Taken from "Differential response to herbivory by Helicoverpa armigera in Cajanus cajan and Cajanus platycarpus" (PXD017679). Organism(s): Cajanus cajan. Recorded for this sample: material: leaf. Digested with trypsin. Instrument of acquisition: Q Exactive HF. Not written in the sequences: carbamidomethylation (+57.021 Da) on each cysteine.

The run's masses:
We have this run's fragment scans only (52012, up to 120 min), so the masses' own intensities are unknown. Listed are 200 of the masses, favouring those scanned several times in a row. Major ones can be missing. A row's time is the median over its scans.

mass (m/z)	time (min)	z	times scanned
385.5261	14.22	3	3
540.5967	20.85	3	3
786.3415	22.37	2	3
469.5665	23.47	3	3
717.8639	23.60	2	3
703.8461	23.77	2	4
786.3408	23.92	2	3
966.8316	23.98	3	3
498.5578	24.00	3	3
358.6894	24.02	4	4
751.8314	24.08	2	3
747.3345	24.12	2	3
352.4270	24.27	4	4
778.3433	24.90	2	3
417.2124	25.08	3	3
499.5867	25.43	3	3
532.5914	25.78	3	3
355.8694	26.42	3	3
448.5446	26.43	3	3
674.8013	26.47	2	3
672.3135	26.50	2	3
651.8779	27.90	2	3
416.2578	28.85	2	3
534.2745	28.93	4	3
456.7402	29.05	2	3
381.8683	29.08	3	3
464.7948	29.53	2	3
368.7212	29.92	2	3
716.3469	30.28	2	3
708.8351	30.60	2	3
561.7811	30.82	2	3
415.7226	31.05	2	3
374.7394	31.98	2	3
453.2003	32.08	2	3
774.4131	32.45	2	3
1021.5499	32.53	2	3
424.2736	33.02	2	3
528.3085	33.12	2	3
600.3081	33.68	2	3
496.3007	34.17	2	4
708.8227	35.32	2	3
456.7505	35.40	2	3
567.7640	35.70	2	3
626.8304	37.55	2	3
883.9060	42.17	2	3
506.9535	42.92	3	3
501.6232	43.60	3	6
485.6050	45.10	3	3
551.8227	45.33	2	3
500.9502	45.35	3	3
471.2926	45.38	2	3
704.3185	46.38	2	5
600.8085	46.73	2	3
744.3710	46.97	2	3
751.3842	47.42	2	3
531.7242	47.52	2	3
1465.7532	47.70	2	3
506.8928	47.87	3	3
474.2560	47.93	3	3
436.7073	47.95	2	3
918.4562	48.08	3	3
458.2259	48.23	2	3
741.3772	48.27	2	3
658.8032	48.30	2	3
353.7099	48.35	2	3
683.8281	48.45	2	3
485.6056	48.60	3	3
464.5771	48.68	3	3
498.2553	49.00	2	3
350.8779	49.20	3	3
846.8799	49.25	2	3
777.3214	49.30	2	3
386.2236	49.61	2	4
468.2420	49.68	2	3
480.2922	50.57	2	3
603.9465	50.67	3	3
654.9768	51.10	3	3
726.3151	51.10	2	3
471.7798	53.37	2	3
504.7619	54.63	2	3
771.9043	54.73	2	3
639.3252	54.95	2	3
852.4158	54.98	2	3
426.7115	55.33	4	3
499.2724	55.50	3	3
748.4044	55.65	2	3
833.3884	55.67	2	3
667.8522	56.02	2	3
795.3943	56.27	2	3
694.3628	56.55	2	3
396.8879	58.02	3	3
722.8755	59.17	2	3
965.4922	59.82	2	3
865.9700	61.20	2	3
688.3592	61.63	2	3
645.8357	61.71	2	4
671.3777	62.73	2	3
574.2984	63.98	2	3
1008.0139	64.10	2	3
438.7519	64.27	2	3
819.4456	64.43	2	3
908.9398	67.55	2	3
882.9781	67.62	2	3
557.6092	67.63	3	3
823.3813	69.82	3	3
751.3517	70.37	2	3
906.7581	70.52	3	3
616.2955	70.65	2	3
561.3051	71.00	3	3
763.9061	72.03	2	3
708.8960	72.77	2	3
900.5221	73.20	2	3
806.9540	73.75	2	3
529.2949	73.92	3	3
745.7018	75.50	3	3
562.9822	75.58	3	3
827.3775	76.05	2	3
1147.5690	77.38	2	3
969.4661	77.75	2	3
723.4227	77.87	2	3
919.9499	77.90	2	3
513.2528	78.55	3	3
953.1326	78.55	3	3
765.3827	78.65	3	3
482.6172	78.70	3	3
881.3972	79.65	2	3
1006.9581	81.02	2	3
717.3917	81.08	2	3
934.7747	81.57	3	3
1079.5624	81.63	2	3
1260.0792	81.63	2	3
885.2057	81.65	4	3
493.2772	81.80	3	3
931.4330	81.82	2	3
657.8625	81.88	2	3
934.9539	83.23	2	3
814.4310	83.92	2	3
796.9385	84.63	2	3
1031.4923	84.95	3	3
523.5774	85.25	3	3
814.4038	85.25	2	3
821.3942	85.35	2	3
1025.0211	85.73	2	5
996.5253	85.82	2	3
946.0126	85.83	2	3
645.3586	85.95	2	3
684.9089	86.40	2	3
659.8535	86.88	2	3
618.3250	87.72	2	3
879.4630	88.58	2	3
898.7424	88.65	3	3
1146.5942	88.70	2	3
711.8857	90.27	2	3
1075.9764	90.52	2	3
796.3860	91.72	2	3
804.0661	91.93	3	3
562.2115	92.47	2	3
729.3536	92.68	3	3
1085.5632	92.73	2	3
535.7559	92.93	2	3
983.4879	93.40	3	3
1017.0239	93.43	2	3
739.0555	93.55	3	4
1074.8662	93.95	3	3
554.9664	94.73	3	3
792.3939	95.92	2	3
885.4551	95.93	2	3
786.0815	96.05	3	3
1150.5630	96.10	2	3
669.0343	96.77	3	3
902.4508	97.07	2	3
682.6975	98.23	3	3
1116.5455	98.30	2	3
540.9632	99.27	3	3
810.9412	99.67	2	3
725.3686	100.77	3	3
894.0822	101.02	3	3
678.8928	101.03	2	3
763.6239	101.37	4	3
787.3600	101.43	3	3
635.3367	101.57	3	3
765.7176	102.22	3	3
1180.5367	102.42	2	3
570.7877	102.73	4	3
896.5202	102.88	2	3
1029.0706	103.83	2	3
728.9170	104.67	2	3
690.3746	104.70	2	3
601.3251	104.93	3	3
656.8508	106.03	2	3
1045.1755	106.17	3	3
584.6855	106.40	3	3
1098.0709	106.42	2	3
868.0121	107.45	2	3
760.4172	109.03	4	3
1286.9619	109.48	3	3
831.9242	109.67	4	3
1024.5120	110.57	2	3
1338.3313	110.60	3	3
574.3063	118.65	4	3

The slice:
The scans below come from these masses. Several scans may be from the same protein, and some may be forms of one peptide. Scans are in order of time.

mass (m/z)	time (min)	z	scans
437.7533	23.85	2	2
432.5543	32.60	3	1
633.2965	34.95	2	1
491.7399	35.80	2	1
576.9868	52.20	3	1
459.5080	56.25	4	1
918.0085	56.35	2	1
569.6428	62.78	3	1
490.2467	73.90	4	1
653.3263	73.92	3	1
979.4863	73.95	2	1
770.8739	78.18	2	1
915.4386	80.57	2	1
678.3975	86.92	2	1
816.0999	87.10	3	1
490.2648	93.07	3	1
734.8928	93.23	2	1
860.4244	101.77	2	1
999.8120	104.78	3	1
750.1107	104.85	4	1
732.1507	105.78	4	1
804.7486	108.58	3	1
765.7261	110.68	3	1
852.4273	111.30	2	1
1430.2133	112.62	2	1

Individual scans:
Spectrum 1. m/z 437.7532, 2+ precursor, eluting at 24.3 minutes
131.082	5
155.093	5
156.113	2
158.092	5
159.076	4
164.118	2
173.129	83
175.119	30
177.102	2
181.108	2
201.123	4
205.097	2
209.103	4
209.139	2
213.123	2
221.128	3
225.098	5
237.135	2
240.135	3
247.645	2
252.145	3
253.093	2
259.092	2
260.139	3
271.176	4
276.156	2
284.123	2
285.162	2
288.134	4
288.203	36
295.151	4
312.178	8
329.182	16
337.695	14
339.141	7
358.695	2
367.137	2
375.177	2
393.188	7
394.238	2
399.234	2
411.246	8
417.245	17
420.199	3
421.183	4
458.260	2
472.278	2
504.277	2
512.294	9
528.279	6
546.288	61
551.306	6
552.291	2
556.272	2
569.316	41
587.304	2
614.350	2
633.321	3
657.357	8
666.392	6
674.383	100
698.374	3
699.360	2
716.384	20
Call: SIKEEIR
Confidence: medium, 80%
Alternative assignments: SLKEEIR (very low, 15%)
These differ only by I and L, which have the same mass.
From: 5-methyltetrahydropteroyltriglutamate--homocysteine S-methyltransferase (KK1_005306, A0A151U067)
Peaks accounted for (first sequence):
m/z 674.38: y5
m/z 173.13: a2
m/z 546.29: y4
m/z 288.20: y2
m/z 175.12: y1
m/z 417.25: y3
m/z 329.18: y5-NH3(2+)
m/z 337.70: y5(2+)
m/z 657.36: y5-NH3
m/z 528.28: y4-H2O
m/z 158.09: y1-NH3
m/z 201.12: b2
m/z 271.18: y2-NH3
m/z 259.09: internal EE
m/z 399.23: y3-H2O
m/z 458.26: b4
m/z 587.30: b5
m/z 394.24: y6(2+)

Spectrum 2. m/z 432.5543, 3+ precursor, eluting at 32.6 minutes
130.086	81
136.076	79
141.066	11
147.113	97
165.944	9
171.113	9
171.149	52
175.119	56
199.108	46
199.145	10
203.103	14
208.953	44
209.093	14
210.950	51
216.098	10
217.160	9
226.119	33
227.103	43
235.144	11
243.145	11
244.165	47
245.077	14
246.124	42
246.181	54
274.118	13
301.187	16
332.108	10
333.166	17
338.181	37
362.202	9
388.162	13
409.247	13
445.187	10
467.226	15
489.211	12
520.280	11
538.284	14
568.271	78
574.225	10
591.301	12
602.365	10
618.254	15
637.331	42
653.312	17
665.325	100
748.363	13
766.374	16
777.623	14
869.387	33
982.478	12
Call: ANKISEDEYVK
Confidence: high, 98%
From: 5-methyltetrahydropteroyltriglutamate--homocysteine S-methyltransferase (KK1_005306, A0A151U067)
Peaks accounted for:
m/z 147.11: y1
m/z 130.09: y1-NH3
m/z 136.08: immonium Y
m/z 246.18: y2
m/z 869.39: y7
m/z 653.31: y5
m/z 538.28: y4
m/z 409.25: y3
m/z 982.48: y8
m/z 520.28: y4-H2O
m/z 332.11: internal SED

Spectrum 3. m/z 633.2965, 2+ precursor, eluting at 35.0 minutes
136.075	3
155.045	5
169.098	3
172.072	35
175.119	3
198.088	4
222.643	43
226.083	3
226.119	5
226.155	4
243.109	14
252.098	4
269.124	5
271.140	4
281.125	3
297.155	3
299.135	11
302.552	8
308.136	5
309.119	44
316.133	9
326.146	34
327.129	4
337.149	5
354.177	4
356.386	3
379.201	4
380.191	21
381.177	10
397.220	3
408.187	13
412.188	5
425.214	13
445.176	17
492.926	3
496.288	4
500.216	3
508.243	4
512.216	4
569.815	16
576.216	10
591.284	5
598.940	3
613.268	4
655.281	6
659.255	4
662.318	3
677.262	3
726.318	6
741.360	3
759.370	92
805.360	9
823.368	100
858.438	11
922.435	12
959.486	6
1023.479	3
Call: GNATVPAM[Oxidation]EMTK
Confidence: high, 98%
From: 5-methyltetrahydropteroyltriglutamate--homocysteine S-methyltransferase (KK1_005306, A0A151U067)
Peaks accounted for:
m/z 823.37: y7
m/z 759.37: y7-CH4SO
m/z 172.07: b2
m/z 326.15: b4-H2O
m/z 380.19: y7-CH4SO(2+)
m/z 445.18: internal PAM[Oxidation]E
m/z 243.11: b3
m/z 425.21: b5-H2O
m/z 922.44: y8
m/z 858.44: y8-CH4SO
m/z 576.22: internal PAM[Oxidation]EM
m/z 316.13: internal PAM[Oxidation]
m/z 805.36: y7-H2O
m/z 959.49: y9-CH4SO
m/z 655.28: y5
m/z 726.32: y6
m/z 155.05: b2-NH3
m/z 591.28: y5-CH4SO
m/z 412.19: y7(2+)
m/z 379.20: y3
m/z 508.24: y4
m/z 327.13: b4-NH3
m/z 1023.48: y9
m/z 226.08: b3-NH3
m/z 662.32: y6-CH4SO
m/z 677.26: internal PAM[Oxidation]EMT

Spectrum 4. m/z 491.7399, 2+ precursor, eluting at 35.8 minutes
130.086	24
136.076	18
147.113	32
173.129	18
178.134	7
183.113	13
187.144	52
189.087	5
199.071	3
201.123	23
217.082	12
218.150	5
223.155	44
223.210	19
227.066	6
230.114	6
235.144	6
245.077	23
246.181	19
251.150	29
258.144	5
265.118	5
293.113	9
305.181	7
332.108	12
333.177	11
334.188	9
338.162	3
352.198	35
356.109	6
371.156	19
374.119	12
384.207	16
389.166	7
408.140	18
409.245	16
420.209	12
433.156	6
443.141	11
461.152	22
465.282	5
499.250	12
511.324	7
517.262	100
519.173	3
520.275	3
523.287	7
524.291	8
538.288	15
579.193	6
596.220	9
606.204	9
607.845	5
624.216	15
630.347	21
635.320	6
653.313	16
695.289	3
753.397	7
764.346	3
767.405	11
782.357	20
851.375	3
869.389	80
Relative to scan 2, the neutral mass is about 313.18 Da lighter. Recurring here: that scan's y1, y2, y3, y4, y5 and y7.
Call: ISEDEYVK
Confidence: high, 99%
From: 5-methyltetrahydropteroyltriglutamate--homocysteine S-methyltransferase (KK1_005306, A0A151U067)
Peaks accounted for:
m/z 869.39: y7
m/z 147.11: y1
m/z 130.09: y1-NH3
m/z 201.12: b2
m/z 461.15: internal SEDE
m/z 782.36: y6
m/z 246.18: y2
m/z 136.08: immonium Y
m/z 173.13: a2
m/z 408.14: internal DEY
m/z 409.25: y3
m/z 653.31: y5
m/z 538.29: y4
m/z 183.11: b2-H2O
m/z 332.11: internal SED
m/z 374.12: internal EDE
m/z 356.11: internal EDE-H2O
m/z 520.28: y4-H2O
m/z 851.38: y7-H2O
m/z 764.35: y6-H2O

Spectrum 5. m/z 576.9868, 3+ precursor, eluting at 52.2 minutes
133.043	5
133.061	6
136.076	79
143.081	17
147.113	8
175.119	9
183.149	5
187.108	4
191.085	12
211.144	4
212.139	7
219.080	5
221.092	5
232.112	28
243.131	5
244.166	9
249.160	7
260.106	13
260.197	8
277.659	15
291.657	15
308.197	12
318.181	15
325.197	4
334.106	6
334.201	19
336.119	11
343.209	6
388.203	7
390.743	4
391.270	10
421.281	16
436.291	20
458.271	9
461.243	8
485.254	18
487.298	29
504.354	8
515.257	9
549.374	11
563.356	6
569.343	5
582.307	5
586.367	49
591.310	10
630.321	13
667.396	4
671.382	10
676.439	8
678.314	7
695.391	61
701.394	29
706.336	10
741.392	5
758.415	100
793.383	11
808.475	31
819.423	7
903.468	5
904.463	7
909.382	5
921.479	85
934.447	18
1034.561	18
Call: CVKPPIIYGDVSRPK
Confidence: high, 99%
From: 5-methyltetrahydropteroyltriglutamate--homocysteine S-methyltransferase (KK1_005306, A0A151U067)
Peaks accounted for:
m/z 758.42: y7
m/z 921.48: y8
m/z 136.08: immonium Y
m/z 695.39: b6
m/z 586.37: y5
m/z 808.48: b7
m/z 701.39: y6
m/z 487.30: y4
m/z 232.11: a2
m/z 436.29: internal KPPI
m/z 485.25: b4
m/z 1034.56: y9
m/z 421.28: internal PPII
m/z 291.66: b5(2+)
m/z 260.11: b2
m/z 308.20: internal PPI
m/z 336.12: internal YGD
m/z 671.38: y12(2+)
m/z 244.17: y2
m/z 147.11: y1
m/z 461.24: y8(2+)
m/z 388.20: b3
m/z 343.21: internal VSR
m/z 221.09: internal YG
m/z 903.47: y8-H2O
m/z 741.39: y7-NH3
m/z 243.13: b4(2+)
m/z 569.34: y5-NH3
m/z 133.04: a1
m/z 183.15: internal PI-CO
m/z 582.31: b5
m/z 667.40: a6
m/z 187.11: internal VS
m/z 211.14: internal PI
m/z 325.20: internal VSR-H2O

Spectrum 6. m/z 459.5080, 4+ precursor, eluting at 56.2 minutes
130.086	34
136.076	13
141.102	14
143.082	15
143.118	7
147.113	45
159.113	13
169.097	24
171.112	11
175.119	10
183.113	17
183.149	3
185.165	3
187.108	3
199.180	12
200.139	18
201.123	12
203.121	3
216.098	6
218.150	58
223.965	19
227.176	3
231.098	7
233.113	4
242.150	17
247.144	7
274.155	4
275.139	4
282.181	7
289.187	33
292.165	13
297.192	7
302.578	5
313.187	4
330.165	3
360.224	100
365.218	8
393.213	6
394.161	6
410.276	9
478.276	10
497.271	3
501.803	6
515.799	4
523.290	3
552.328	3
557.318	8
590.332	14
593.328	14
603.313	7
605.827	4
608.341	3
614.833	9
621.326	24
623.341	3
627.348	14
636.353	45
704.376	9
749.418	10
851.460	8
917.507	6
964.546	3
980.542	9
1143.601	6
Call: KYTEVKPALTNMVAAAK
Confidence: high, 99%
From: 5-methyltetrahydropteroyltriglutamate--homocysteine S-methyltransferase (KK1_005306, A0A151U067)
Peaks accounted for:
m/z 360.22: y4
m/z 218.15: y2
m/z 147.11: y1
m/z 130.09: y1-NH3
m/z 289.19: y3
m/z 169.10: internal PA
m/z 621.33: b5
m/z 200.14: y2-H2O
m/z 242.15: internal VAA
m/z 143.08: internal AA
m/z 590.33: y6
m/z 141.10: internal PA-CO
m/z 593.33: a5
m/z 136.08: immonium Y
m/z 292.17: b2
m/z 201.12: y2-NH3
m/z 171.11: internal VA
m/z 749.42: b6
m/z 614.83: b11-NH3(2+)
m/z 704.38: y7
m/z 410.28: internal KPAL
m/z 365.22: a3
m/z 557.32: b10-H2O(2+)
m/z 143.12: internal VA-CO
m/z 231.10: internal TE
m/z 603.31: b5-H2O
m/z 282.18: internal PAL
m/z 297.19: internal KPA
m/z 393.21: b3
m/z 394.16: internal YTE
m/z 216.10: internal TN
m/z 917.51: b8
m/z 515.80: b9(2+)
m/z 275.14: b2-NH3
m/z 313.19: internal VAAA
m/z 274.16: b2-H2O
m/z 330.17: internal TEV
m/z 623.34: b11(2+)
m/z 497.27: internal PALTN

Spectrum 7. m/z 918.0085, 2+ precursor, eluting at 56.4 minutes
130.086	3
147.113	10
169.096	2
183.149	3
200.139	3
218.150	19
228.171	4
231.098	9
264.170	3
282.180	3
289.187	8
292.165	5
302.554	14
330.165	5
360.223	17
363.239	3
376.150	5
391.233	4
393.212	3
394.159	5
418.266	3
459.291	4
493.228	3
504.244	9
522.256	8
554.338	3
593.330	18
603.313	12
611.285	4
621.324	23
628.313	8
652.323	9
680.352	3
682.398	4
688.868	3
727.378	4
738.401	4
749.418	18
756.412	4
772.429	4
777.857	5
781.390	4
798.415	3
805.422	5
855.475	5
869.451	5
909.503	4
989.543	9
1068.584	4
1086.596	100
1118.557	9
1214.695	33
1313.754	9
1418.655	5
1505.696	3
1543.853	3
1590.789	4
The same neutral mass as scan 6, at another charge and at about the same time. The peaks in common include scan 6's b2, b3, b5, b6, y1, y2, y3 and y4.
Call: KYTEVKPALTNMVAAAK
Confidence: high, 99%
From: 5-methyltetrahydropteroyltriglutamate--homocysteine S-methyltransferase (KK1_005306, A0A151U067)
Peaks accounted for:
m/z 1086.60: y11
m/z 1214.70: y12
m/z 621.32: b5
m/z 218.15: y2
m/z 593.33: a5
m/z 749.42: b6
m/z 360.22: y4
m/z 603.31: b5-H2O
m/z 147.11: y1
m/z 231.10: internal TE
m/z 1313.75: y13
m/z 504.24: b4-H2O
m/z 989.54: y10
m/z 628.31: internal PALTNM
m/z 522.26: b4
m/z 289.19: y3
m/z 805.42: y8
m/z 376.15: internal YTE-H2O
m/z 394.16: internal YTE
m/z 330.17: internal TEV
m/z 292.17: b2
m/z 738.40: b13(2+)
m/z 459.29: y5
m/z 1068.58: y11-H2O
m/z 228.17: internal VK
m/z 909.50: prec-NH3(2+)
m/z 772.43: y15(2+)
m/z 1543.85: y15
m/z 130.09: y1-NH3
m/z 200.14: y2-H2O
m/z 680.35: b12-NH3(2+)
m/z 493.23: internal YTEV
m/z 264.17: a2
m/z 393.21: b3
m/z 688.87: b12(2+)
m/z 282.18: internal PAL
m/z 169.10: internal PA

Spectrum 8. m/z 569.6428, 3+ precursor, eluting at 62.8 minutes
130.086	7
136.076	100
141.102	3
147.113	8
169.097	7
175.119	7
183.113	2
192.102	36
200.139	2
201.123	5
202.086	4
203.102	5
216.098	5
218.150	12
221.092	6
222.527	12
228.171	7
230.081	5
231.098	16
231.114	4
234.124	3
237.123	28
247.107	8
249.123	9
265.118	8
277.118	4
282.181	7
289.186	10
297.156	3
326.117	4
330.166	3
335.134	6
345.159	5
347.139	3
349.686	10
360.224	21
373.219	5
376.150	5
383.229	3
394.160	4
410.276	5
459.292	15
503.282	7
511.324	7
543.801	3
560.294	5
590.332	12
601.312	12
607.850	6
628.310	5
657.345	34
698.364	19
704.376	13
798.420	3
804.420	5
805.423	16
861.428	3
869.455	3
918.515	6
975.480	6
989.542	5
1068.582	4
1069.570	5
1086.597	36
Relative to scan 7, the neutral mass is about 128.10 Da lighter. Shared peaks include that scan's y1, y2, y3, y4, y5, y8, y10 and y11. Shifted by that mass: that scan's b3 to 265.12 (b2 here), b4 to 394.16 (b3 here).
Call: YTEVKPALTNMVAAAK
Confidence: high, 99%
From: 5-methyltetrahydropteroyltriglutamate--homocysteine S-methyltransferase (KK1_005306, A0A151U067)
Peaks accounted for:
m/z 136.08: immonium Y
m/z 1086.60: y11
m/z 237.12: a2
m/z 360.22: y4
m/z 805.42: y8
m/z 231.10: internal TE
m/z 459.29: y5
m/z 704.38: y7
m/z 218.15: y2
m/z 590.33: y6
m/z 289.19: y3
m/z 247.11: b2-H2O
m/z 147.11: y1
m/z 265.12: b2
m/z 228.17: internal VK
m/z 130.09: y1-NH3
m/z 169.10: internal PA
m/z 282.18: internal PAL
m/z 607.85: y12(2+)
m/z 918.52: y9
m/z 376.15: b3-H2O
m/z 345.16: internal NMV
m/z 201.12: y2-NH3
m/z 410.28: internal KPAL
m/z 1069.57: y11-NH3
m/z 203.10: internal TE-CO
m/z 628.31: internal PALTNM
m/z 216.10: internal TN
m/z 989.54: y10
m/z 394.16: b3
m/z 231.11: internal MV
m/z 1068.58: y11-H2O
m/z 383.23: internal PALT
m/z 543.80: y11(2+)
m/z 347.14: internal TNM
m/z 330.17: internal TEV
m/z 141.10: internal PA-CO
m/z 200.14: y2-H2O

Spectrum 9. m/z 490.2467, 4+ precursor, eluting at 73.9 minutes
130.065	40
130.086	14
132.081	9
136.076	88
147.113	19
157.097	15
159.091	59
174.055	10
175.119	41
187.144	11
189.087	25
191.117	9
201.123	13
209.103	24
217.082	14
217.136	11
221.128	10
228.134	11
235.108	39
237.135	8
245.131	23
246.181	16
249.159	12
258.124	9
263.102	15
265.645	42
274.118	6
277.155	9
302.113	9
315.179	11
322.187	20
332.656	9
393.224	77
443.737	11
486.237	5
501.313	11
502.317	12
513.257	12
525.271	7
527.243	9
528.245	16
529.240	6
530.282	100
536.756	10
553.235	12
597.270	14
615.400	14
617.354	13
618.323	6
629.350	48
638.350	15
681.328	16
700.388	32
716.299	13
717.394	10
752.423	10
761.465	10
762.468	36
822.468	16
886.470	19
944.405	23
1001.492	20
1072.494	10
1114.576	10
Call: KSEQAHYLDWAVHAFR
Confidence: high, 99%
From: 5-methyltetrahydropteroyltriglutamate--homocysteine S-methyltransferase (KK1_005306, A0A151U067)
Peaks accounted for:
m/z 530.28: y4
m/z 136.08: immonium Y
m/z 393.22: y3
m/z 159.09: immonium W
m/z 629.35: y5
m/z 265.65: y4(2+)
m/z 175.12: y1
m/z 700.39: y6
m/z 189.09: internal SE-CO
m/z 209.10: internal AH
m/z 322.19: y2
m/z 1001.49: y8
m/z 886.47: y7
m/z 528.25: b9-NH3(2+)
m/z 681.33: b6
m/z 217.08: internal SE
m/z 249.16: internal YL-CO
m/z 513.26: y4-NH3
m/z 443.74: y7(2+)
m/z 315.18: y5(2+)
m/z 1114.58: y9
m/z 1072.49: b9
m/z 536.76: b9(2+)
m/z 332.66: b6-NH3(2+)
m/z 277.16: internal YL
m/z 302.11: internal DW
m/z 527.24: b5-NH3
m/z 258.12: internal WA
m/z 237.14: internal VH
m/z 274.12: internal DW-CO
m/z 529.24: internal HYLD
m/z 486.24: internal LDWA

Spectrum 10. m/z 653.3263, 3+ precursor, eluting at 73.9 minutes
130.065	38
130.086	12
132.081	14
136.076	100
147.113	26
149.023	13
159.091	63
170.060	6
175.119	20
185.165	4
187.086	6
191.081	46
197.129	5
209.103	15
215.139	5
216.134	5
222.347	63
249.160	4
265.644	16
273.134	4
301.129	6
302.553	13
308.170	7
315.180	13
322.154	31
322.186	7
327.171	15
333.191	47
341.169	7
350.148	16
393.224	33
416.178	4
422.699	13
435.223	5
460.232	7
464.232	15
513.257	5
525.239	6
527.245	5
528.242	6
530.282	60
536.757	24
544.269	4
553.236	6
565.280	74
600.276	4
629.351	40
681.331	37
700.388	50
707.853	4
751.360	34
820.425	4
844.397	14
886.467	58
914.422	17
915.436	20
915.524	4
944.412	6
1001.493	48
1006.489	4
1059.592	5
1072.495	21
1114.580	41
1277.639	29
The same neutral mass as scan 9, at another charge and at about the same time. Recurring here: that scan's y4, y4(2+), y5, y5(2+), y6, y7, y8 and y9.
Call: KSEQAHYLDWAVHAFR
Confidence: high, 99%
From: 5-methyltetrahydropteroyltriglutamate--homocysteine S-methyltransferase (KK1_005306, A0A151U067)
Peaks accounted for:
m/z 136.08: immonium Y
m/z 159.09: immonium W
m/z 530.28: y4
m/z 886.47: y7
m/z 700.39: y6
m/z 1001.49: y8
m/z 1114.58: y9
m/z 629.35: y5
m/z 681.33: b6
m/z 393.22: y3
m/z 1277.64: y10
m/z 536.76: b9(2+)
m/z 1072.50: b9
m/z 915.44: y15(2+)
m/z 175.12: y1
m/z 265.64: y4(2+)
m/z 209.10: internal AH
m/z 844.40: b7
m/z 315.18: y5(2+)
m/z 422.70: b7(2+)
m/z 308.17: internal AVH
m/z 322.19: y2
m/z 341.17: b6(2+)
m/z 301.13: internal HY
m/z 528.24: b9-NH3(2+)
m/z 216.13: b2
m/z 513.26: y4-NH3
m/z 435.22: y7-NH3(2+)
m/z 527.25: b5-NH3
m/z 707.85: y11(2+)
m/z 273.13: internal HY-CO
m/z 544.27: b5
m/z 416.18: internal SEQA

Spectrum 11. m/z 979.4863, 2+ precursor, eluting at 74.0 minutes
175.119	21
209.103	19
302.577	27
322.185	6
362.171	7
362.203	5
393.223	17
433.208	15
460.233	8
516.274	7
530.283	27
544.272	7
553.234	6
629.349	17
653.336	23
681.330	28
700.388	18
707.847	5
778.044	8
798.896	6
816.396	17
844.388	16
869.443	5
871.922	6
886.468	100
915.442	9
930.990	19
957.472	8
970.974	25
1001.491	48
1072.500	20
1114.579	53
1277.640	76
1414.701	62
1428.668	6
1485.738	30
Same neutral mass as scan 9, at another charge and at about the same time. Shared peaks include scan 9's y2, y3, y4, y5, y6, y7, y8 and y9.
Call: KSEQAHYLDWAVHAFR
Confidence: high, 99%
From: 5-methyltetrahydropteroyltriglutamate--homocysteine S-methyltransferase (KK1_005306, A0A151U067)
Peaks accounted for:
m/z 886.47: y7
m/z 1277.64: y10
m/z 1414.70: y11
m/z 1114.58: y9
m/z 1001.49: y8
m/z 1485.74: y12
m/z 681.33: b6
m/z 530.28: y4
m/z 970.97: prec-NH3(2+)
m/z 653.34: a6
m/z 175.12: y1
m/z 1072.50: b9
m/z 209.10: internal AH
m/z 700.39: y6
m/z 393.22: y3
m/z 629.35: y5
m/z 816.40: a7
m/z 844.39: b7
m/z 915.44: y15(2+)
m/z 957.47: b8
m/z 544.27: b5
m/z 516.27: a5
m/z 798.90: y13-NH3(2+)
m/z 1428.67: b12
m/z 322.19: y2
m/z 871.92: y14(2+)
m/z 869.44: y7-NH3
m/z 707.85: y11(2+)

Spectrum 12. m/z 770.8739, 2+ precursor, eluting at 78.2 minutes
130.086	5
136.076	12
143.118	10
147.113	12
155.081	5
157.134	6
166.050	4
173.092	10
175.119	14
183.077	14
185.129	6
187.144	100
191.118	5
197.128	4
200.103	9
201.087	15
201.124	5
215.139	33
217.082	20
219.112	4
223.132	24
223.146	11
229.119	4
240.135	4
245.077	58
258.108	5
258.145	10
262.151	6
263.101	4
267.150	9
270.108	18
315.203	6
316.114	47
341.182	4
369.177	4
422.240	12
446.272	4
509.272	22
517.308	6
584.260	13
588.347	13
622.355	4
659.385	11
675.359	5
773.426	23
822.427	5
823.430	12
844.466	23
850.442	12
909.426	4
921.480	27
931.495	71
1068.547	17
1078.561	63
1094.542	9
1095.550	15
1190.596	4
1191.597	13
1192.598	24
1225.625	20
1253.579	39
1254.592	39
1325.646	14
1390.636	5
Call: DEAFFSANAAALASR
Confidence: high, 99%
From: 5-methyltetrahydropteroyltriglutamate--homocysteine S-methyltransferase (KK1_005306, A0A151U067)
Peaks accounted for:
m/z 931.50: y10
m/z 1078.56: y11
m/z 245.08: b2
m/z 316.11: b3
m/z 844.47: y9
m/z 773.43: y8
m/z 217.08: a2
m/z 1225.63: y12
m/z 175.12: y1
m/z 588.35: y6
m/z 659.39: y7
m/z 517.31: y5
m/z 262.15: y2
m/z 446.27: y4

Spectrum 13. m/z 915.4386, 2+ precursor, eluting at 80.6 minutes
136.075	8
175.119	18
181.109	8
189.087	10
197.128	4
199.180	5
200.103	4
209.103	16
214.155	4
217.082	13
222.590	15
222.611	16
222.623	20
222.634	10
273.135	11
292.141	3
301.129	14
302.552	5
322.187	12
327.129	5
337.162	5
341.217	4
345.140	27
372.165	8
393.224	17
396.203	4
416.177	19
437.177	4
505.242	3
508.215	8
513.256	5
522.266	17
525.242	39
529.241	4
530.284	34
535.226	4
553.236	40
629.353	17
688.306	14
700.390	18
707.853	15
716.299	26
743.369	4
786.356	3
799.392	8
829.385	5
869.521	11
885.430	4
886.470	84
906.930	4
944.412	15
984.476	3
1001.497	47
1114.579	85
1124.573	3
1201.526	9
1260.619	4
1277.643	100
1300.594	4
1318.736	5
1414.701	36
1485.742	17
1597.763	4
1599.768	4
Relative to scan 10, the neutral mass is about 128.09 Da lighter. Shared peaks include that scan's y4, y5, y6, y7, y8, y9, y10 and y11(2+). Shifted by that mass: scan 10's b5 to 416.18 (b4 here), b6 to 553.24 (b5 here), b7 to 716.30 (b6 here), b9 to 944.41 (b8 here).
Call: SEQAHYLDWAVHAFR
Confidence: high, 99%
From: 5-methyltetrahydropteroyltriglutamate--homocysteine S-methyltransferase (KK1_005306, A0A151U067)
Peaks accounted for:
m/z 1277.64: y10
m/z 1114.58: y9
m/z 886.47: y7
m/z 1001.50: y8
m/z 553.24: b5
m/z 525.24: a5
m/z 1414.70: y11
m/z 530.28: y4
m/z 345.14: b3
m/z 716.30: b6
m/z 416.18: b4
m/z 175.12: y1
m/z 700.39: y6
m/z 393.22: y3
m/z 629.35: y5
m/z 1485.74: y12
m/z 209.10: internal AH
m/z 944.41: b8
m/z 707.85: y11(2+)
m/z 688.31: a6
m/z 301.13: internal HY
m/z 217.08: b2
m/z 322.19: y2
m/z 273.14: internal HY-CO
m/z 189.09: a2
m/z 1201.53: b10
m/z 372.17: internal AHY
m/z 181.11: internal AH-CO
m/z 136.08: immonium Y
m/z 829.39: b7
m/z 337.16: internal QAH
m/z 513.26: y4-NH3
m/z 327.13: b3-H2O
m/z 1300.59: b11
m/z 906.93: prec-NH3(2+)
m/z 535.23: b5-H2O
m/z 1260.62: y10-NH3
m/z 529.24: internal HYLD
m/z 200.10: internal QA
m/z 743.37: y12(2+)
m/z 984.48: y8-NH3

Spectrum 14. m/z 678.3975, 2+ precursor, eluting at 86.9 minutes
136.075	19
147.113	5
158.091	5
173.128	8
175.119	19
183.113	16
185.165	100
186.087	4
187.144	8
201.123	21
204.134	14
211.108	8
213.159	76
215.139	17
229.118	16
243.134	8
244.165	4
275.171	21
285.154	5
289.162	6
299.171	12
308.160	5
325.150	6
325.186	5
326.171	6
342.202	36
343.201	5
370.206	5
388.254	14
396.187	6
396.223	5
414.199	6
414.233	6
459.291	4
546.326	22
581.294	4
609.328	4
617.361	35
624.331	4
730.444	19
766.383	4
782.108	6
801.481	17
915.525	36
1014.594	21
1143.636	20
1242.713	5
Call: IVEVNALASALAGK
Confidence: high, 99%
From: 5-methyltetrahydropteroyltriglutamate--homocysteine S-methyltransferase (KK1_005306, A0A151U067)
Peaks accounted for:
m/z 185.17: a2
m/z 213.16: b2
m/z 342.20: b3
m/z 915.53: y10
m/z 617.36: y7
m/z 546.33: y6
m/z 201.12: internal VE-CO
m/z 275.17: y3
m/z 1014.59: y11
m/z 1143.64: y12
m/z 730.44: y8
m/z 801.48: y9
m/z 229.12: internal VE
m/z 204.13: y2
m/z 388.25: y4
m/z 299.17: internal NAL
m/z 211.11: internal VE-H2O
m/z 414.20: internal EVNA
m/z 147.11: y1
m/z 285.15: internal VNA
m/z 1242.71: y13
m/z 158.09: internal NA-CO
m/z 370.21: internal NALA
m/z 459.29: y5
m/z 609.33: b6-NH3
m/z 186.09: internal NA

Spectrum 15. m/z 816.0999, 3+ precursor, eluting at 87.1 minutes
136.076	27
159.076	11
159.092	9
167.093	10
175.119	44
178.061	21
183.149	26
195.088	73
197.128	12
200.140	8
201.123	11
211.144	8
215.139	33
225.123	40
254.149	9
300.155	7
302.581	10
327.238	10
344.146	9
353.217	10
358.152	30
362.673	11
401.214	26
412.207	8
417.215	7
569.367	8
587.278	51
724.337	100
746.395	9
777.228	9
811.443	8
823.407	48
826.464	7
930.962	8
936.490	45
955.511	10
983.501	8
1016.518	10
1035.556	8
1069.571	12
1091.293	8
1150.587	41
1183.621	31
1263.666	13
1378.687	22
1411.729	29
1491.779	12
Call: KVVELQEELDIDVLVHGEPER
Confidence: high, 99%
From: 5-methyltetrahydropteroyltriglutamate--homocysteine S-methyltransferase (KK1_005306, A0A151U067)
Peaks accounted for:
m/z 724.34: y6
m/z 195.09: internal HG
m/z 587.28: y5
m/z 823.41: y7
m/z 936.49: y8
m/z 175.12: y1
m/z 1150.59: y10
m/z 1183.62: b10
m/z 1411.73: b12
m/z 401.21: y3
m/z 1378.69: y12
m/z 1263.67: y11
m/z 1491.78: y13
m/z 362.67: y6(2+)
m/z 167.09: internal HG-CO
m/z 327.24: b3
m/z 955.51: b8
m/z 746.40: y13(2+)
m/z 344.15: internal DID
m/z 412.21: y7(2+)
m/z 1035.56: y9
m/z 930.96: y16-NH3(2+)
m/z 211.14: b2-NH3
m/z 569.37: b5
m/z 826.46: b7

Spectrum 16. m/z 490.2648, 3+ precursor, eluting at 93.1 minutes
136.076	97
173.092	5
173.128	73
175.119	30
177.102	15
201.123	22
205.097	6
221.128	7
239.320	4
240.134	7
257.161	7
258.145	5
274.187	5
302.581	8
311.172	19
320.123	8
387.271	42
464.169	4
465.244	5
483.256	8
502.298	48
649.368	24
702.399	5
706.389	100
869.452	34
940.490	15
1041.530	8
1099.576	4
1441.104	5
Call: SLAGVTAYGFDLVR
Confidence: high, 99%
From: 5-methyltetrahydropteroyltriglutamate--homocysteine S-methyltransferase (KK1_005306, A0A151U067)
Peaks accounted for:
m/z 706.39: y6
m/z 136.08: immonium Y
m/z 173.13: a2
m/z 502.30: y4
m/z 387.27: y3
m/z 869.45: y7
m/z 175.12: y1
m/z 649.37: y5
m/z 201.12: b2
m/z 311.17: b4-H2O
m/z 940.49: y8
m/z 177.10: internal GF-CO
m/z 320.12: internal GFD
m/z 1041.53: y9
m/z 257.16: y2-NH3
m/z 240.13: internal GVT-H2O
m/z 205.10: internal GF
m/z 258.15: internal GVT
m/z 173.09: internal TA
m/z 274.19: y2

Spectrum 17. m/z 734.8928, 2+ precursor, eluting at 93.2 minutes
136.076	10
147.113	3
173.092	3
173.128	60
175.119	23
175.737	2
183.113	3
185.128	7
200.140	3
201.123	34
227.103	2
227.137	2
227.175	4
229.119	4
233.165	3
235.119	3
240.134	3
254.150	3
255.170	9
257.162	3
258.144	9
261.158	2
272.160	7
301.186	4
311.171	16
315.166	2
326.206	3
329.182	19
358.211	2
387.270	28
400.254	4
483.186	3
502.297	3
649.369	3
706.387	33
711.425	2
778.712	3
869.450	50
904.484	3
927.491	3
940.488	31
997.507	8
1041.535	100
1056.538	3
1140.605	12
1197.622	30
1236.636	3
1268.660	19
Same neutral mass as scan 16, in a different charge state and at about the same time. Recurring here: that scan's y1, y3, y4, y5, y6, y7, y8 and y9.
Call: SLAGVTAYGFDLVR
Confidence: high, 99%
From: 5-methyltetrahydropteroyltriglutamate--homocysteine S-methyltransferase (KK1_005306, A0A151U067)
Peaks accounted for:
m/z 1041.54: y9
m/z 173.13: a2
m/z 869.45: y7
m/z 201.12: b2
m/z 706.39: y6
m/z 940.49: y8
m/z 1197.62: y11
m/z 387.27: y3
m/z 175.12: y1
m/z 1268.66: y12
m/z 329.18: b4
m/z 311.17: b4-H2O
m/z 1140.61: y10
m/z 136.08: immonium Y
m/z 258.14: internal GVT
m/z 272.16: b3
m/z 185.13: internal LA
m/z 229.12: internal DL
m/z 301.19: a4
m/z 183.11: b2-H2O
m/z 240.13: internal GVT-H2O
m/z 173.09: internal TA
m/z 649.37: y5
m/z 257.16: y2-NH3
m/z 502.30: y4
m/z 483.19: internal YGFD
m/z 254.15: b3-H2O

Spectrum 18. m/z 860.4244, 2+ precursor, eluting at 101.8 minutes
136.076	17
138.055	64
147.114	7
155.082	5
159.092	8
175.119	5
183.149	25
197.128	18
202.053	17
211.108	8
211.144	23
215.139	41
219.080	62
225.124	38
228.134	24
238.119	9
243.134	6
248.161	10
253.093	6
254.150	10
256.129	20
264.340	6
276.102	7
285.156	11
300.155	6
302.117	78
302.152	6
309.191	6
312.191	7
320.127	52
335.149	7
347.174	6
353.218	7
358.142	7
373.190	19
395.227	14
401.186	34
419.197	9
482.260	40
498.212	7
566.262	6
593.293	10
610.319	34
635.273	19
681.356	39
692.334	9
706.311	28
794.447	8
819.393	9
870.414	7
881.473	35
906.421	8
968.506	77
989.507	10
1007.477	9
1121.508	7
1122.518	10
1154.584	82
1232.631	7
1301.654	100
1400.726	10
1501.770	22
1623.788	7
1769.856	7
Call: AM[Oxidation]TVFWSSLAQSFTK
Confidence: high, 99%
From: 5-methyltetrahydropteroyltriglutamate--homocysteine S-methyltransferase (KK1_005306, A0A151U067)
Peaks accounted for:
m/z 1301.65: y11
m/z 1154.58: y10
m/z 302.12: b3-H2O
m/z 968.51: y9
m/z 219.08: b2
m/z 320.13: b3
m/z 482.26: y4
m/z 681.36: y6
m/z 881.47: y8
m/z 401.19: b4-H2O
m/z 610.32: y5
m/z 1501.77: y13
m/z 256.13: b3-CH4SO
m/z 395.23: y3
m/z 593.29: y5-NH3
m/z 248.16: y2
m/z 1400.73: y12
m/z 419.20: b4
m/z 794.45: y7
m/z 159.09: immonium W
m/z 147.11: y1
m/z 566.26: b5
m/z 155.08: b2-CH4SO
Further peaks fit a co-eluting peptide: VQGFPTILVFGADKDSPIPYEGAR/3 at m/z 859.78, with y1 175.12, b2 228.13, b3 285.16, y6 692.33, y9 989.51, y11 1232.63

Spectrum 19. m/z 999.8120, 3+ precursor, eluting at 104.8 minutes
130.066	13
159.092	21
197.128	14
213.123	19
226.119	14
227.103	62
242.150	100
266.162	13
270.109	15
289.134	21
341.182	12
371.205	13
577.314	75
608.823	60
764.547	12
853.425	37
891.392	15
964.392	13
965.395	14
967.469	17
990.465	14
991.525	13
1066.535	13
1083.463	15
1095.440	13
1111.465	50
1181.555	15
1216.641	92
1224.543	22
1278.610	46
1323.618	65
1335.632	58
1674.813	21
Call: WFDTNYHFIVPELGPDVNFTYASHK
Confidence: fairly high, 90%
From: a variant or close relative of 5-methyltetrahydropteroyltriglutamate--homocysteine S-methyltransferase (KK1_005306, A0A151U067)
Peaks accounted for:
m/z 1323.62: b10
m/z 1335.63: y12
m/z 1111.47: b8
m/z 1278.61: y11
m/z 853.43: y7
m/z 1224.54: b9
m/z 1674.81: y15
m/z 159.09: immonium W
m/z 967.47: y8
m/z 1181.56: y10
m/z 270.11: internal GPD
m/z 1083.46: a8
m/z 965.40: b7+i
m/z 1066.54: y9
m/z 371.21: y3
m/z 964.39: b7
m/z 266.16: y2-H2O

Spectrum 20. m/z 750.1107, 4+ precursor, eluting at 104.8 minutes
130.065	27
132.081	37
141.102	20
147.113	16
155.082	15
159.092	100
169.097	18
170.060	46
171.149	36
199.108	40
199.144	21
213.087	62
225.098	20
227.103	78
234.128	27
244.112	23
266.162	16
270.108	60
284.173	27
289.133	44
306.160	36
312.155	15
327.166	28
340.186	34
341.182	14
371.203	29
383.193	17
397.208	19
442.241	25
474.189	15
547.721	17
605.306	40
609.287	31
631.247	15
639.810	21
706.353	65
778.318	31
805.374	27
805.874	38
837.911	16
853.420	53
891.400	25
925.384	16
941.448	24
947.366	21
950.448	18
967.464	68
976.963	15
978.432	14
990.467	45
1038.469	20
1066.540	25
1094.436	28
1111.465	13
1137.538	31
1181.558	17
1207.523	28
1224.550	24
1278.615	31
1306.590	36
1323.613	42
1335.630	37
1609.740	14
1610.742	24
Same neutral mass as scan 19, in a different charge state and at about the same time. Shared peaks include scan 19's b10, y3, y7, y8, y9, y10, y11 and y12.
Call: WFDTNYHFIVPELGPDVNFTYASHK
Confidence: high, 99%
From: a variant or close relative of 5-methyltetrahydropteroyltriglutamate--homocysteine S-methyltransferase (KK1_005306, A0A151U067)
Peaks accounted for:
m/z 159.09: immonium W
m/z 227.10: internal PE
m/z 967.46: y8
m/z 706.35: y6
m/z 213.09: internal PD
m/z 270.11: internal GPD
m/z 853.42: y7
m/z 1323.61: b10
m/z 199.11: internal PE-CO
m/z 605.31: y5
m/z 1335.63: y12
m/z 306.16: a2
m/z 1306.59: b10-NH3
m/z 340.19: internal PEL
m/z 1137.54: b19-H2O(2+)
m/z 609.29: internal PELGPD
m/z 1278.62: y11
m/z 371.20: y3
m/z 1207.52: b9-NH3
m/z 1094.44: b8-NH3
m/z 284.17: y2
m/z 1066.54: y9
m/z 442.24: y4
m/z 1224.55: b9
m/z 639.81: y11(2+)
m/z 947.37: b7-NH3
m/z 225.10: internal SH
m/z 397.21: internal PELG
m/z 1181.56: y10
m/z 383.19: internal LGPD
m/z 547.72: b8-NH3(2+)
m/z 266.16: y2-H2O
m/z 147.11: y1
m/z 837.91: y15(2+)
m/z 474.19: b7-NH3(2+)
m/z 312.16: internal PDV
m/z 155.08: internal GP
m/z 1111.47: b8

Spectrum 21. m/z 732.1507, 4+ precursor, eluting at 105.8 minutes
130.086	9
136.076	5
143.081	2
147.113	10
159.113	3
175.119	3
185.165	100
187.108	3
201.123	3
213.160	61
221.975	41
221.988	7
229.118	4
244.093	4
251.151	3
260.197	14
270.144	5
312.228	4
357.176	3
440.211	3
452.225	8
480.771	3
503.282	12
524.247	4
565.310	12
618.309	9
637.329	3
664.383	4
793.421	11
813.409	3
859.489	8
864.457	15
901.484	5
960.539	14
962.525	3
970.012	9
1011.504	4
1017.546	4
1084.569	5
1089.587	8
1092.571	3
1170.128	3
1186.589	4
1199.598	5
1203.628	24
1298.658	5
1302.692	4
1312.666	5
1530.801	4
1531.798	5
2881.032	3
Call: LVVSTSSSLLHTAVDLVNETKLDNEIK
Confidence: high, 99%
From: 5-methyltetrahydropteroyltriglutamate--homocysteine S-methyltransferase (KK1_005306, A0A151U067)
Peaks accounted for:
m/z 185.17: a2
m/z 213.16: b2
m/z 1203.63: y10
m/z 260.20: y2
m/z 960.54: y8
m/z 503.28: y4
m/z 147.11: y1
m/z 618.31: y5
m/z 970.01: y17(2+)
m/z 130.09: y1-NH3
m/z 859.49: y7
m/z 1089.59: y9
m/z 901.48: y16(2+)
m/z 1531.80: y13+i
m/z 244.09: internal NE
m/z 1302.69: y11
m/z 1186.59: y10-NH3
m/z 229.12: internal DL
m/z 1017.55: y18-H2O(2+)
m/z 312.23: b3
m/z 1530.80: y13
m/z 159.11: internal VS-CO
m/z 187.11: internal VS
m/z 201.12: internal SL
m/z 1170.13: y21(2+)
m/z 480.77: y8(2+)
m/z 357.18: internal NEI
m/z 251.15: internal LH
Further peaks fit a co-eluting peptide: LASLFDQAGTVEVAEVIYNR/3 at m/z 732.38, with y1 175.12, y3 452.23, y4 565.31, y5 664.38, y6 793.42, y7 864.46, y9 1092.57

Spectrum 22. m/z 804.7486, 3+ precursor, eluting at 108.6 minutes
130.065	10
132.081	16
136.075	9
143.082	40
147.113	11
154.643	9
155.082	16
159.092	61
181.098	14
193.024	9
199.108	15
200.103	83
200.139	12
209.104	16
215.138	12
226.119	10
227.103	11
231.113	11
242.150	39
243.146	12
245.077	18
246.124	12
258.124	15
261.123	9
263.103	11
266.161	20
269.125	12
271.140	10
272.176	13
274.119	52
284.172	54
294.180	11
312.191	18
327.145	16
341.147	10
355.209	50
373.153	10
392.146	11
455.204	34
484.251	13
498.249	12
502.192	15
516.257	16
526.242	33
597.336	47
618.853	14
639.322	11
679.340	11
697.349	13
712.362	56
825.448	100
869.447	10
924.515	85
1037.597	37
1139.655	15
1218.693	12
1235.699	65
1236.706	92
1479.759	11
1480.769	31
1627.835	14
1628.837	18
Call: AAGASWIQFDEPTLVLDLEAHK isolated at M+1
Confidence: high, 99%
From: 5-methyltetrahydropteroyltriglutamate--homocysteine S-methyltransferase (KK1_005306, A0A151U067)
Peaks accounted for:
m/z 825.45: y7
m/z 1236.71: y11+i
m/z 924.52: y8
m/z 200.10: b3
m/z 1235.70: y11
m/z 159.09: immonium W
m/z 712.36: y6
m/z 284.17: y2
m/z 274.12: internal SW
m/z 355.21: y3
m/z 597.34: y5
m/z 143.08: b2
m/z 242.15: internal IQ
m/z 1037.60: y9
m/z 526.24: b6-H2O
m/z 1480.77: y13+i
m/z 266.16: y2-H2O
m/z 245.08: internal DE
m/z 312.19: internal PTL
m/z 209.10: internal AH
m/z 199.11: internal PT
m/z 181.10: internal PT-H2O
m/z 484.25: y4
m/z 215.14: internal TL
m/z 243.15: a4
m/z 246.12: internal SW-CO
m/z 639.32: b7-H2O
m/z 1479.76: y13
m/z 227.10: internal EP
m/z 392.15: internal FDE
m/z 147.11: y1
m/z 263.10: internal FD
m/z 294.18: internal PTL-H2O
m/z 869.45: y15-NH3(2+)
m/z 271.14: b4

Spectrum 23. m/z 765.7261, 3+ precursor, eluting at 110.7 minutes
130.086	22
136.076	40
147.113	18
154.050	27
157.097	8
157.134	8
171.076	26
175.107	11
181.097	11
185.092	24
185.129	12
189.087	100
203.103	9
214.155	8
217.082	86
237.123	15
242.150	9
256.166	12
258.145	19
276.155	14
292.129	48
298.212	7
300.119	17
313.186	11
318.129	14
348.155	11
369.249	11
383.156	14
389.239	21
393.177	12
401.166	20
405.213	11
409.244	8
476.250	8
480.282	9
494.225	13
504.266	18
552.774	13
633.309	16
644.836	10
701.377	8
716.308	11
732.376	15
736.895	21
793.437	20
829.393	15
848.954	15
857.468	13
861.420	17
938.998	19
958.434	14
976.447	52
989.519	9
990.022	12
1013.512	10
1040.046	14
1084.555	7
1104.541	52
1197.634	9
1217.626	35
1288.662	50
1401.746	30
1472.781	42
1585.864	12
Call: SETTYQIALAIKDEVEDLEK
Confidence: high, 99%
From: 5-methyltetrahydropteroyltriglutamate--homocysteine S-methyltransferase (KK1_005306, A0A151U067)
Peaks accounted for:
m/z 189.09: a2
m/z 217.08: b2
m/z 1104.54: y9
m/z 976.45: y8
m/z 1288.66: y11
m/z 292.13: internal YQ
m/z 1472.78: y13
m/z 136.08: immonium Y
m/z 1217.63: y10
m/z 1401.75: y12
m/z 185.09: internal TT-H2O
m/z 130.09: y1-NH3
m/z 736.90: y13(2+)
m/z 389.24: y3
m/z 401.17: b4-H2O
m/z 793.44: y14(2+)
m/z 939.00: y16(2+)
m/z 258.15: y2-H2O
m/z 504.27: y4
m/z 147.11: y1
m/z 300.12: b3-H2O
m/z 861.42: y7
m/z 633.31: y5
m/z 732.38: y6
m/z 848.95: y15-NH3(2+)
m/z 276.16: y2
m/z 1040.05: y18(2+)
m/z 318.13: b3
m/z 958.43: y8-H2O
m/z 494.23: internal TTYQ
m/z 552.77: y9(2+)
m/z 857.47: y15(2+)
m/z 185.13: internal IA
m/z 990.02: y17(2+)+i
m/z 393.18: internal TYQ
m/z 1585.86: y14
m/z 256.17: internal ALA
m/z 313.19: internal QIA
m/z 369.25: internal IALA
m/z 405.21: internal YQI
m/z 175.11: internal TT-CO
m/z 644.84: y11(2+)
m/z 989.52: y17(2+)
m/z 242.15: internal QI
m/z 203.10: internal TT
m/z 214.16: internal QI-CO
m/z 157.13: internal IA-CO
m/z 476.25: internal YQIA
m/z 701.38: y12(2+)
m/z 298.21: internal IAL

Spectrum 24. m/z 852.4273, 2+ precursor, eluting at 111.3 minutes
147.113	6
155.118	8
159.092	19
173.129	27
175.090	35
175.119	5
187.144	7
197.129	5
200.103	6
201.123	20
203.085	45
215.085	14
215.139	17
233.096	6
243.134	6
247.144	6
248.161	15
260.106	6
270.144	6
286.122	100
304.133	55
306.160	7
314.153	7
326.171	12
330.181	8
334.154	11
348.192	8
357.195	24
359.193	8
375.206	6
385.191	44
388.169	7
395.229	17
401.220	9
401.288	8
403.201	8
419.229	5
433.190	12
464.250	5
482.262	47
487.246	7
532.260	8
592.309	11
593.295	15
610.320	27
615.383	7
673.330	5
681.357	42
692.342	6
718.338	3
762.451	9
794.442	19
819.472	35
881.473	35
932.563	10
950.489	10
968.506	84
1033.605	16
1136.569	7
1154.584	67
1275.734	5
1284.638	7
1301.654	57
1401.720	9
Compared with scan 18, the neutral mass is about 15.99 Da lighter. The peaks in common include scan 18's y4, y5, y6, y7, y8, y9, y10 and y11. Shifted by that mass: that scan's b2 to 203.09, b3 to 304.13, b4 to 403.20.
Call: AMTVFWSSLAQSFTK
Confidence: high, 99%
From: 5-methyltetrahydropteroyltriglutamate--homocysteine S-methyltransferase (KK1_005306, A0A151U067)
Peaks accounted for:
m/z 286.12: b3-H2O
m/z 968.51: y9
m/z 1154.58: y10
m/z 1301.65: y11
m/z 304.13: b3
m/z 482.26: y4
m/z 203.09: b2
m/z 385.19: b4-H2O
m/z 681.36: y6
m/z 175.09: a2
m/z 881.47: y8
m/z 610.32: y5
m/z 173.13: internal TV-CO
m/z 201.12: internal TV
m/z 159.09: immonium W
m/z 794.44: y7
m/z 395.23: y3
m/z 593.30: y5-NH3
m/z 248.16: y2
m/z 215.09: internal MT-H2O
m/z 334.15: internal FW
m/z 592.31: y5-H2O
m/z 950.49: y9-H2O
m/z 348.19: internal TVF
m/z 403.20: b4
m/z 330.18: internal TVF-H2O
m/z 359.19: internal SSLA
m/z 532.26: b5-H2O
m/z 1284.64: y11-NH3
m/z 1136.57: y10-H2O
m/z 306.16: internal FW-CO
m/z 147.11: y1
m/z 375.21: a4
m/z 200.10: internal AQ
m/z 233.10: internal MT
m/z 247.14: internal VF
m/z 464.25: y4-H2O
m/z 718.34: b6-H2O

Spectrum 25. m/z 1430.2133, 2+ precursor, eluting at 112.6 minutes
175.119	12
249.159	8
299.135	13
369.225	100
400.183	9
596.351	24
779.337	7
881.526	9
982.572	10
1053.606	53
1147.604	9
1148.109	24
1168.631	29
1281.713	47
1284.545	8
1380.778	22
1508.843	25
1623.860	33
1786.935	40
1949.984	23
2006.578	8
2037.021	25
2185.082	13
Call: YIPSNTFSYYDQVLDATATLGAVPPR
Confidence: high, 99%
From: 5-methyltetrahydropteroyltriglutamate--homocysteine S-methyltransferase (KK1_005306, A0A151U067)
Peaks accounted for:
m/z 369.23: y3
m/z 1053.61: y11
m/z 1281.71: y13
m/z 1786.94: y17
m/z 1623.86: y16
m/z 1168.63: y12
m/z 1508.84: y15
m/z 2037.02: y19
m/z 596.35: y6
m/z 1949.98: y18
m/z 1380.78: y14
m/z 299.14: internal PSN
m/z 175.12: y1
m/z 982.57: y10
m/z 881.53: y9
m/z 400.18: internal PSNT
m/z 249.16: a2

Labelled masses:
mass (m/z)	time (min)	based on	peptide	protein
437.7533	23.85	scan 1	SIKEEIR (I or L uncertain)	5-methyltetrahydropteroyltriglutamate--homocysteine S-methyltransferase (A0A151U067)
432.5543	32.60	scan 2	ANKISEDEYVK	5-methyltetrahydropteroyltriglutamate--homocysteine S-methyltransferase (A0A151U067)
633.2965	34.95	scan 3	GNATVPAM[Oxidation]EMTK	5-methyltetrahydropteroyltriglutamate--homocysteine S-methyltransferase (A0A151U067)
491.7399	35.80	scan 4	ISEDEYVK	5-methyltetrahydropteroyltriglutamate--homocysteine S-methyltransferase (A0A151U067)
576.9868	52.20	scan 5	CVKPPIIYGDVSRPK	5-methyltetrahydropteroyltriglutamate--homocysteine S-methyltransferase (A0A151U067)
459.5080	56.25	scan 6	KYTEVKPALTNMVAAAK	5-methyltetrahydropteroyltriglutamate--homocysteine S-methyltransferase (A0A151U067)
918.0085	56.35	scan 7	KYTEVKPALTNMVAAAK	5-methyltetrahydropteroyltriglutamate--homocysteine S-methyltransferase (A0A151U067)
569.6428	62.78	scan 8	YTEVKPALTNMVAAAK	5-methyltetrahydropteroyltriglutamate--homocysteine S-methyltransferase (A0A151U067)
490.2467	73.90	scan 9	KSEQAHYLDWAVHAFR	5-methyltetrahydropteroyltriglutamate--homocysteine S-methyltransferase (A0A151U067)
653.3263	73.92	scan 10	KSEQAHYLDWAVHAFR	5-methyltetrahydropteroyltriglutamate--homocysteine S-methyltransferase (A0A151U067)
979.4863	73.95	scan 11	KSEQAHYLDWAVHAFR	5-methyltetrahydropteroyltriglutamate--homocysteine S-methyltransferase (A0A151U067)
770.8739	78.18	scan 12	DEAFFSANAAALASR	5-methyltetrahydropteroyltriglutamate--homocysteine S-methyltransferase (A0A151U067)
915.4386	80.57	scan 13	SEQAHYLDWAVHAFR	5-methyltetrahydropteroyltriglutamate--homocysteine S-methyltransferase (A0A151U067)
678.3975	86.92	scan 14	IVEVNALASALAGK	5-methyltetrahydropteroyltriglutamate--homocysteine S-methyltransferase (A0A151U067)
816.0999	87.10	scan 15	KVVELQEELDIDVLVHGEPER	5-methyltetrahydropteroyltriglutamate--homocysteine S-methyltransferase (A0A151U067)
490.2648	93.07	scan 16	SLAGVTAYGFDLVR	5-methyltetrahydropteroyltriglutamate--homocysteine S-methyltransferase (A0A151U067)
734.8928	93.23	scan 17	SLAGVTAYGFDLVR	5-methyltetrahydropteroyltriglutamate--homocysteine S-methyltransferase (A0A151U067)
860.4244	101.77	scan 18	AM[Oxidation]TVFWSSLAQSFTK	5-methyltetrahydropteroyltriglutamate--homocysteine S-methyltransferase (A0A151U067)
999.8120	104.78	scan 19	WFDTNYHFIVPELGPDVNFTYASHK	a variant or close relative of 5-methyltetrahydropteroyltriglutamate--homocysteine S-methyltransferase (A0A151U067)
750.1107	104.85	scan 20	WFDTNYHFIVPELGPDVNFTYASHK	a variant or close relative of 5-methyltetrahydropteroyltriglutamate--homocysteine S-methyltransferase (A0A151U067)
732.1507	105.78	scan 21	LVVSTSSSLLHTAVDLVNETKLDNEIK	5-methyltetrahydropteroyltriglutamate--homocysteine S-methyltransferase (A0A151U067)
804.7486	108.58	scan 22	AAGASWIQFDEPTLVLDLEAHK isolated at M+1	5-methyltetrahydropteroyltriglutamate--homocysteine S-methyltransferase (A0A151U067)
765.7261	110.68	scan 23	SETTYQIALAIKDEVEDLEK	5-methyltetrahydropteroyltriglutamate--homocysteine S-methyltransferase (A0A151U067)
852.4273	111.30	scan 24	AMTVFWSSLAQSFTK	5-methyltetrahydropteroyltriglutamate--homocysteine S-methyltransferase (A0A151U067)
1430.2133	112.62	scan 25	YIPSNTFSYYDQVLDATATLGAVPPR	5-methyltetrahydropteroyltriglutamate--homocysteine S-methyltransferase (A0A151U067)

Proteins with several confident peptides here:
- Scans 1, 2, 3, 4, 5, 6, 7, 8, 9, 10, 11, 12, 13, 14, 15, 16, 17, 18, 19, 20, 21, 22, 23, 24 and 25: 19 peptides of 5-methyltetrahydropteroyltriglutamate--homocysteine S-methyltransferase (KK1_005306, A0A151U067) or of its close relatives.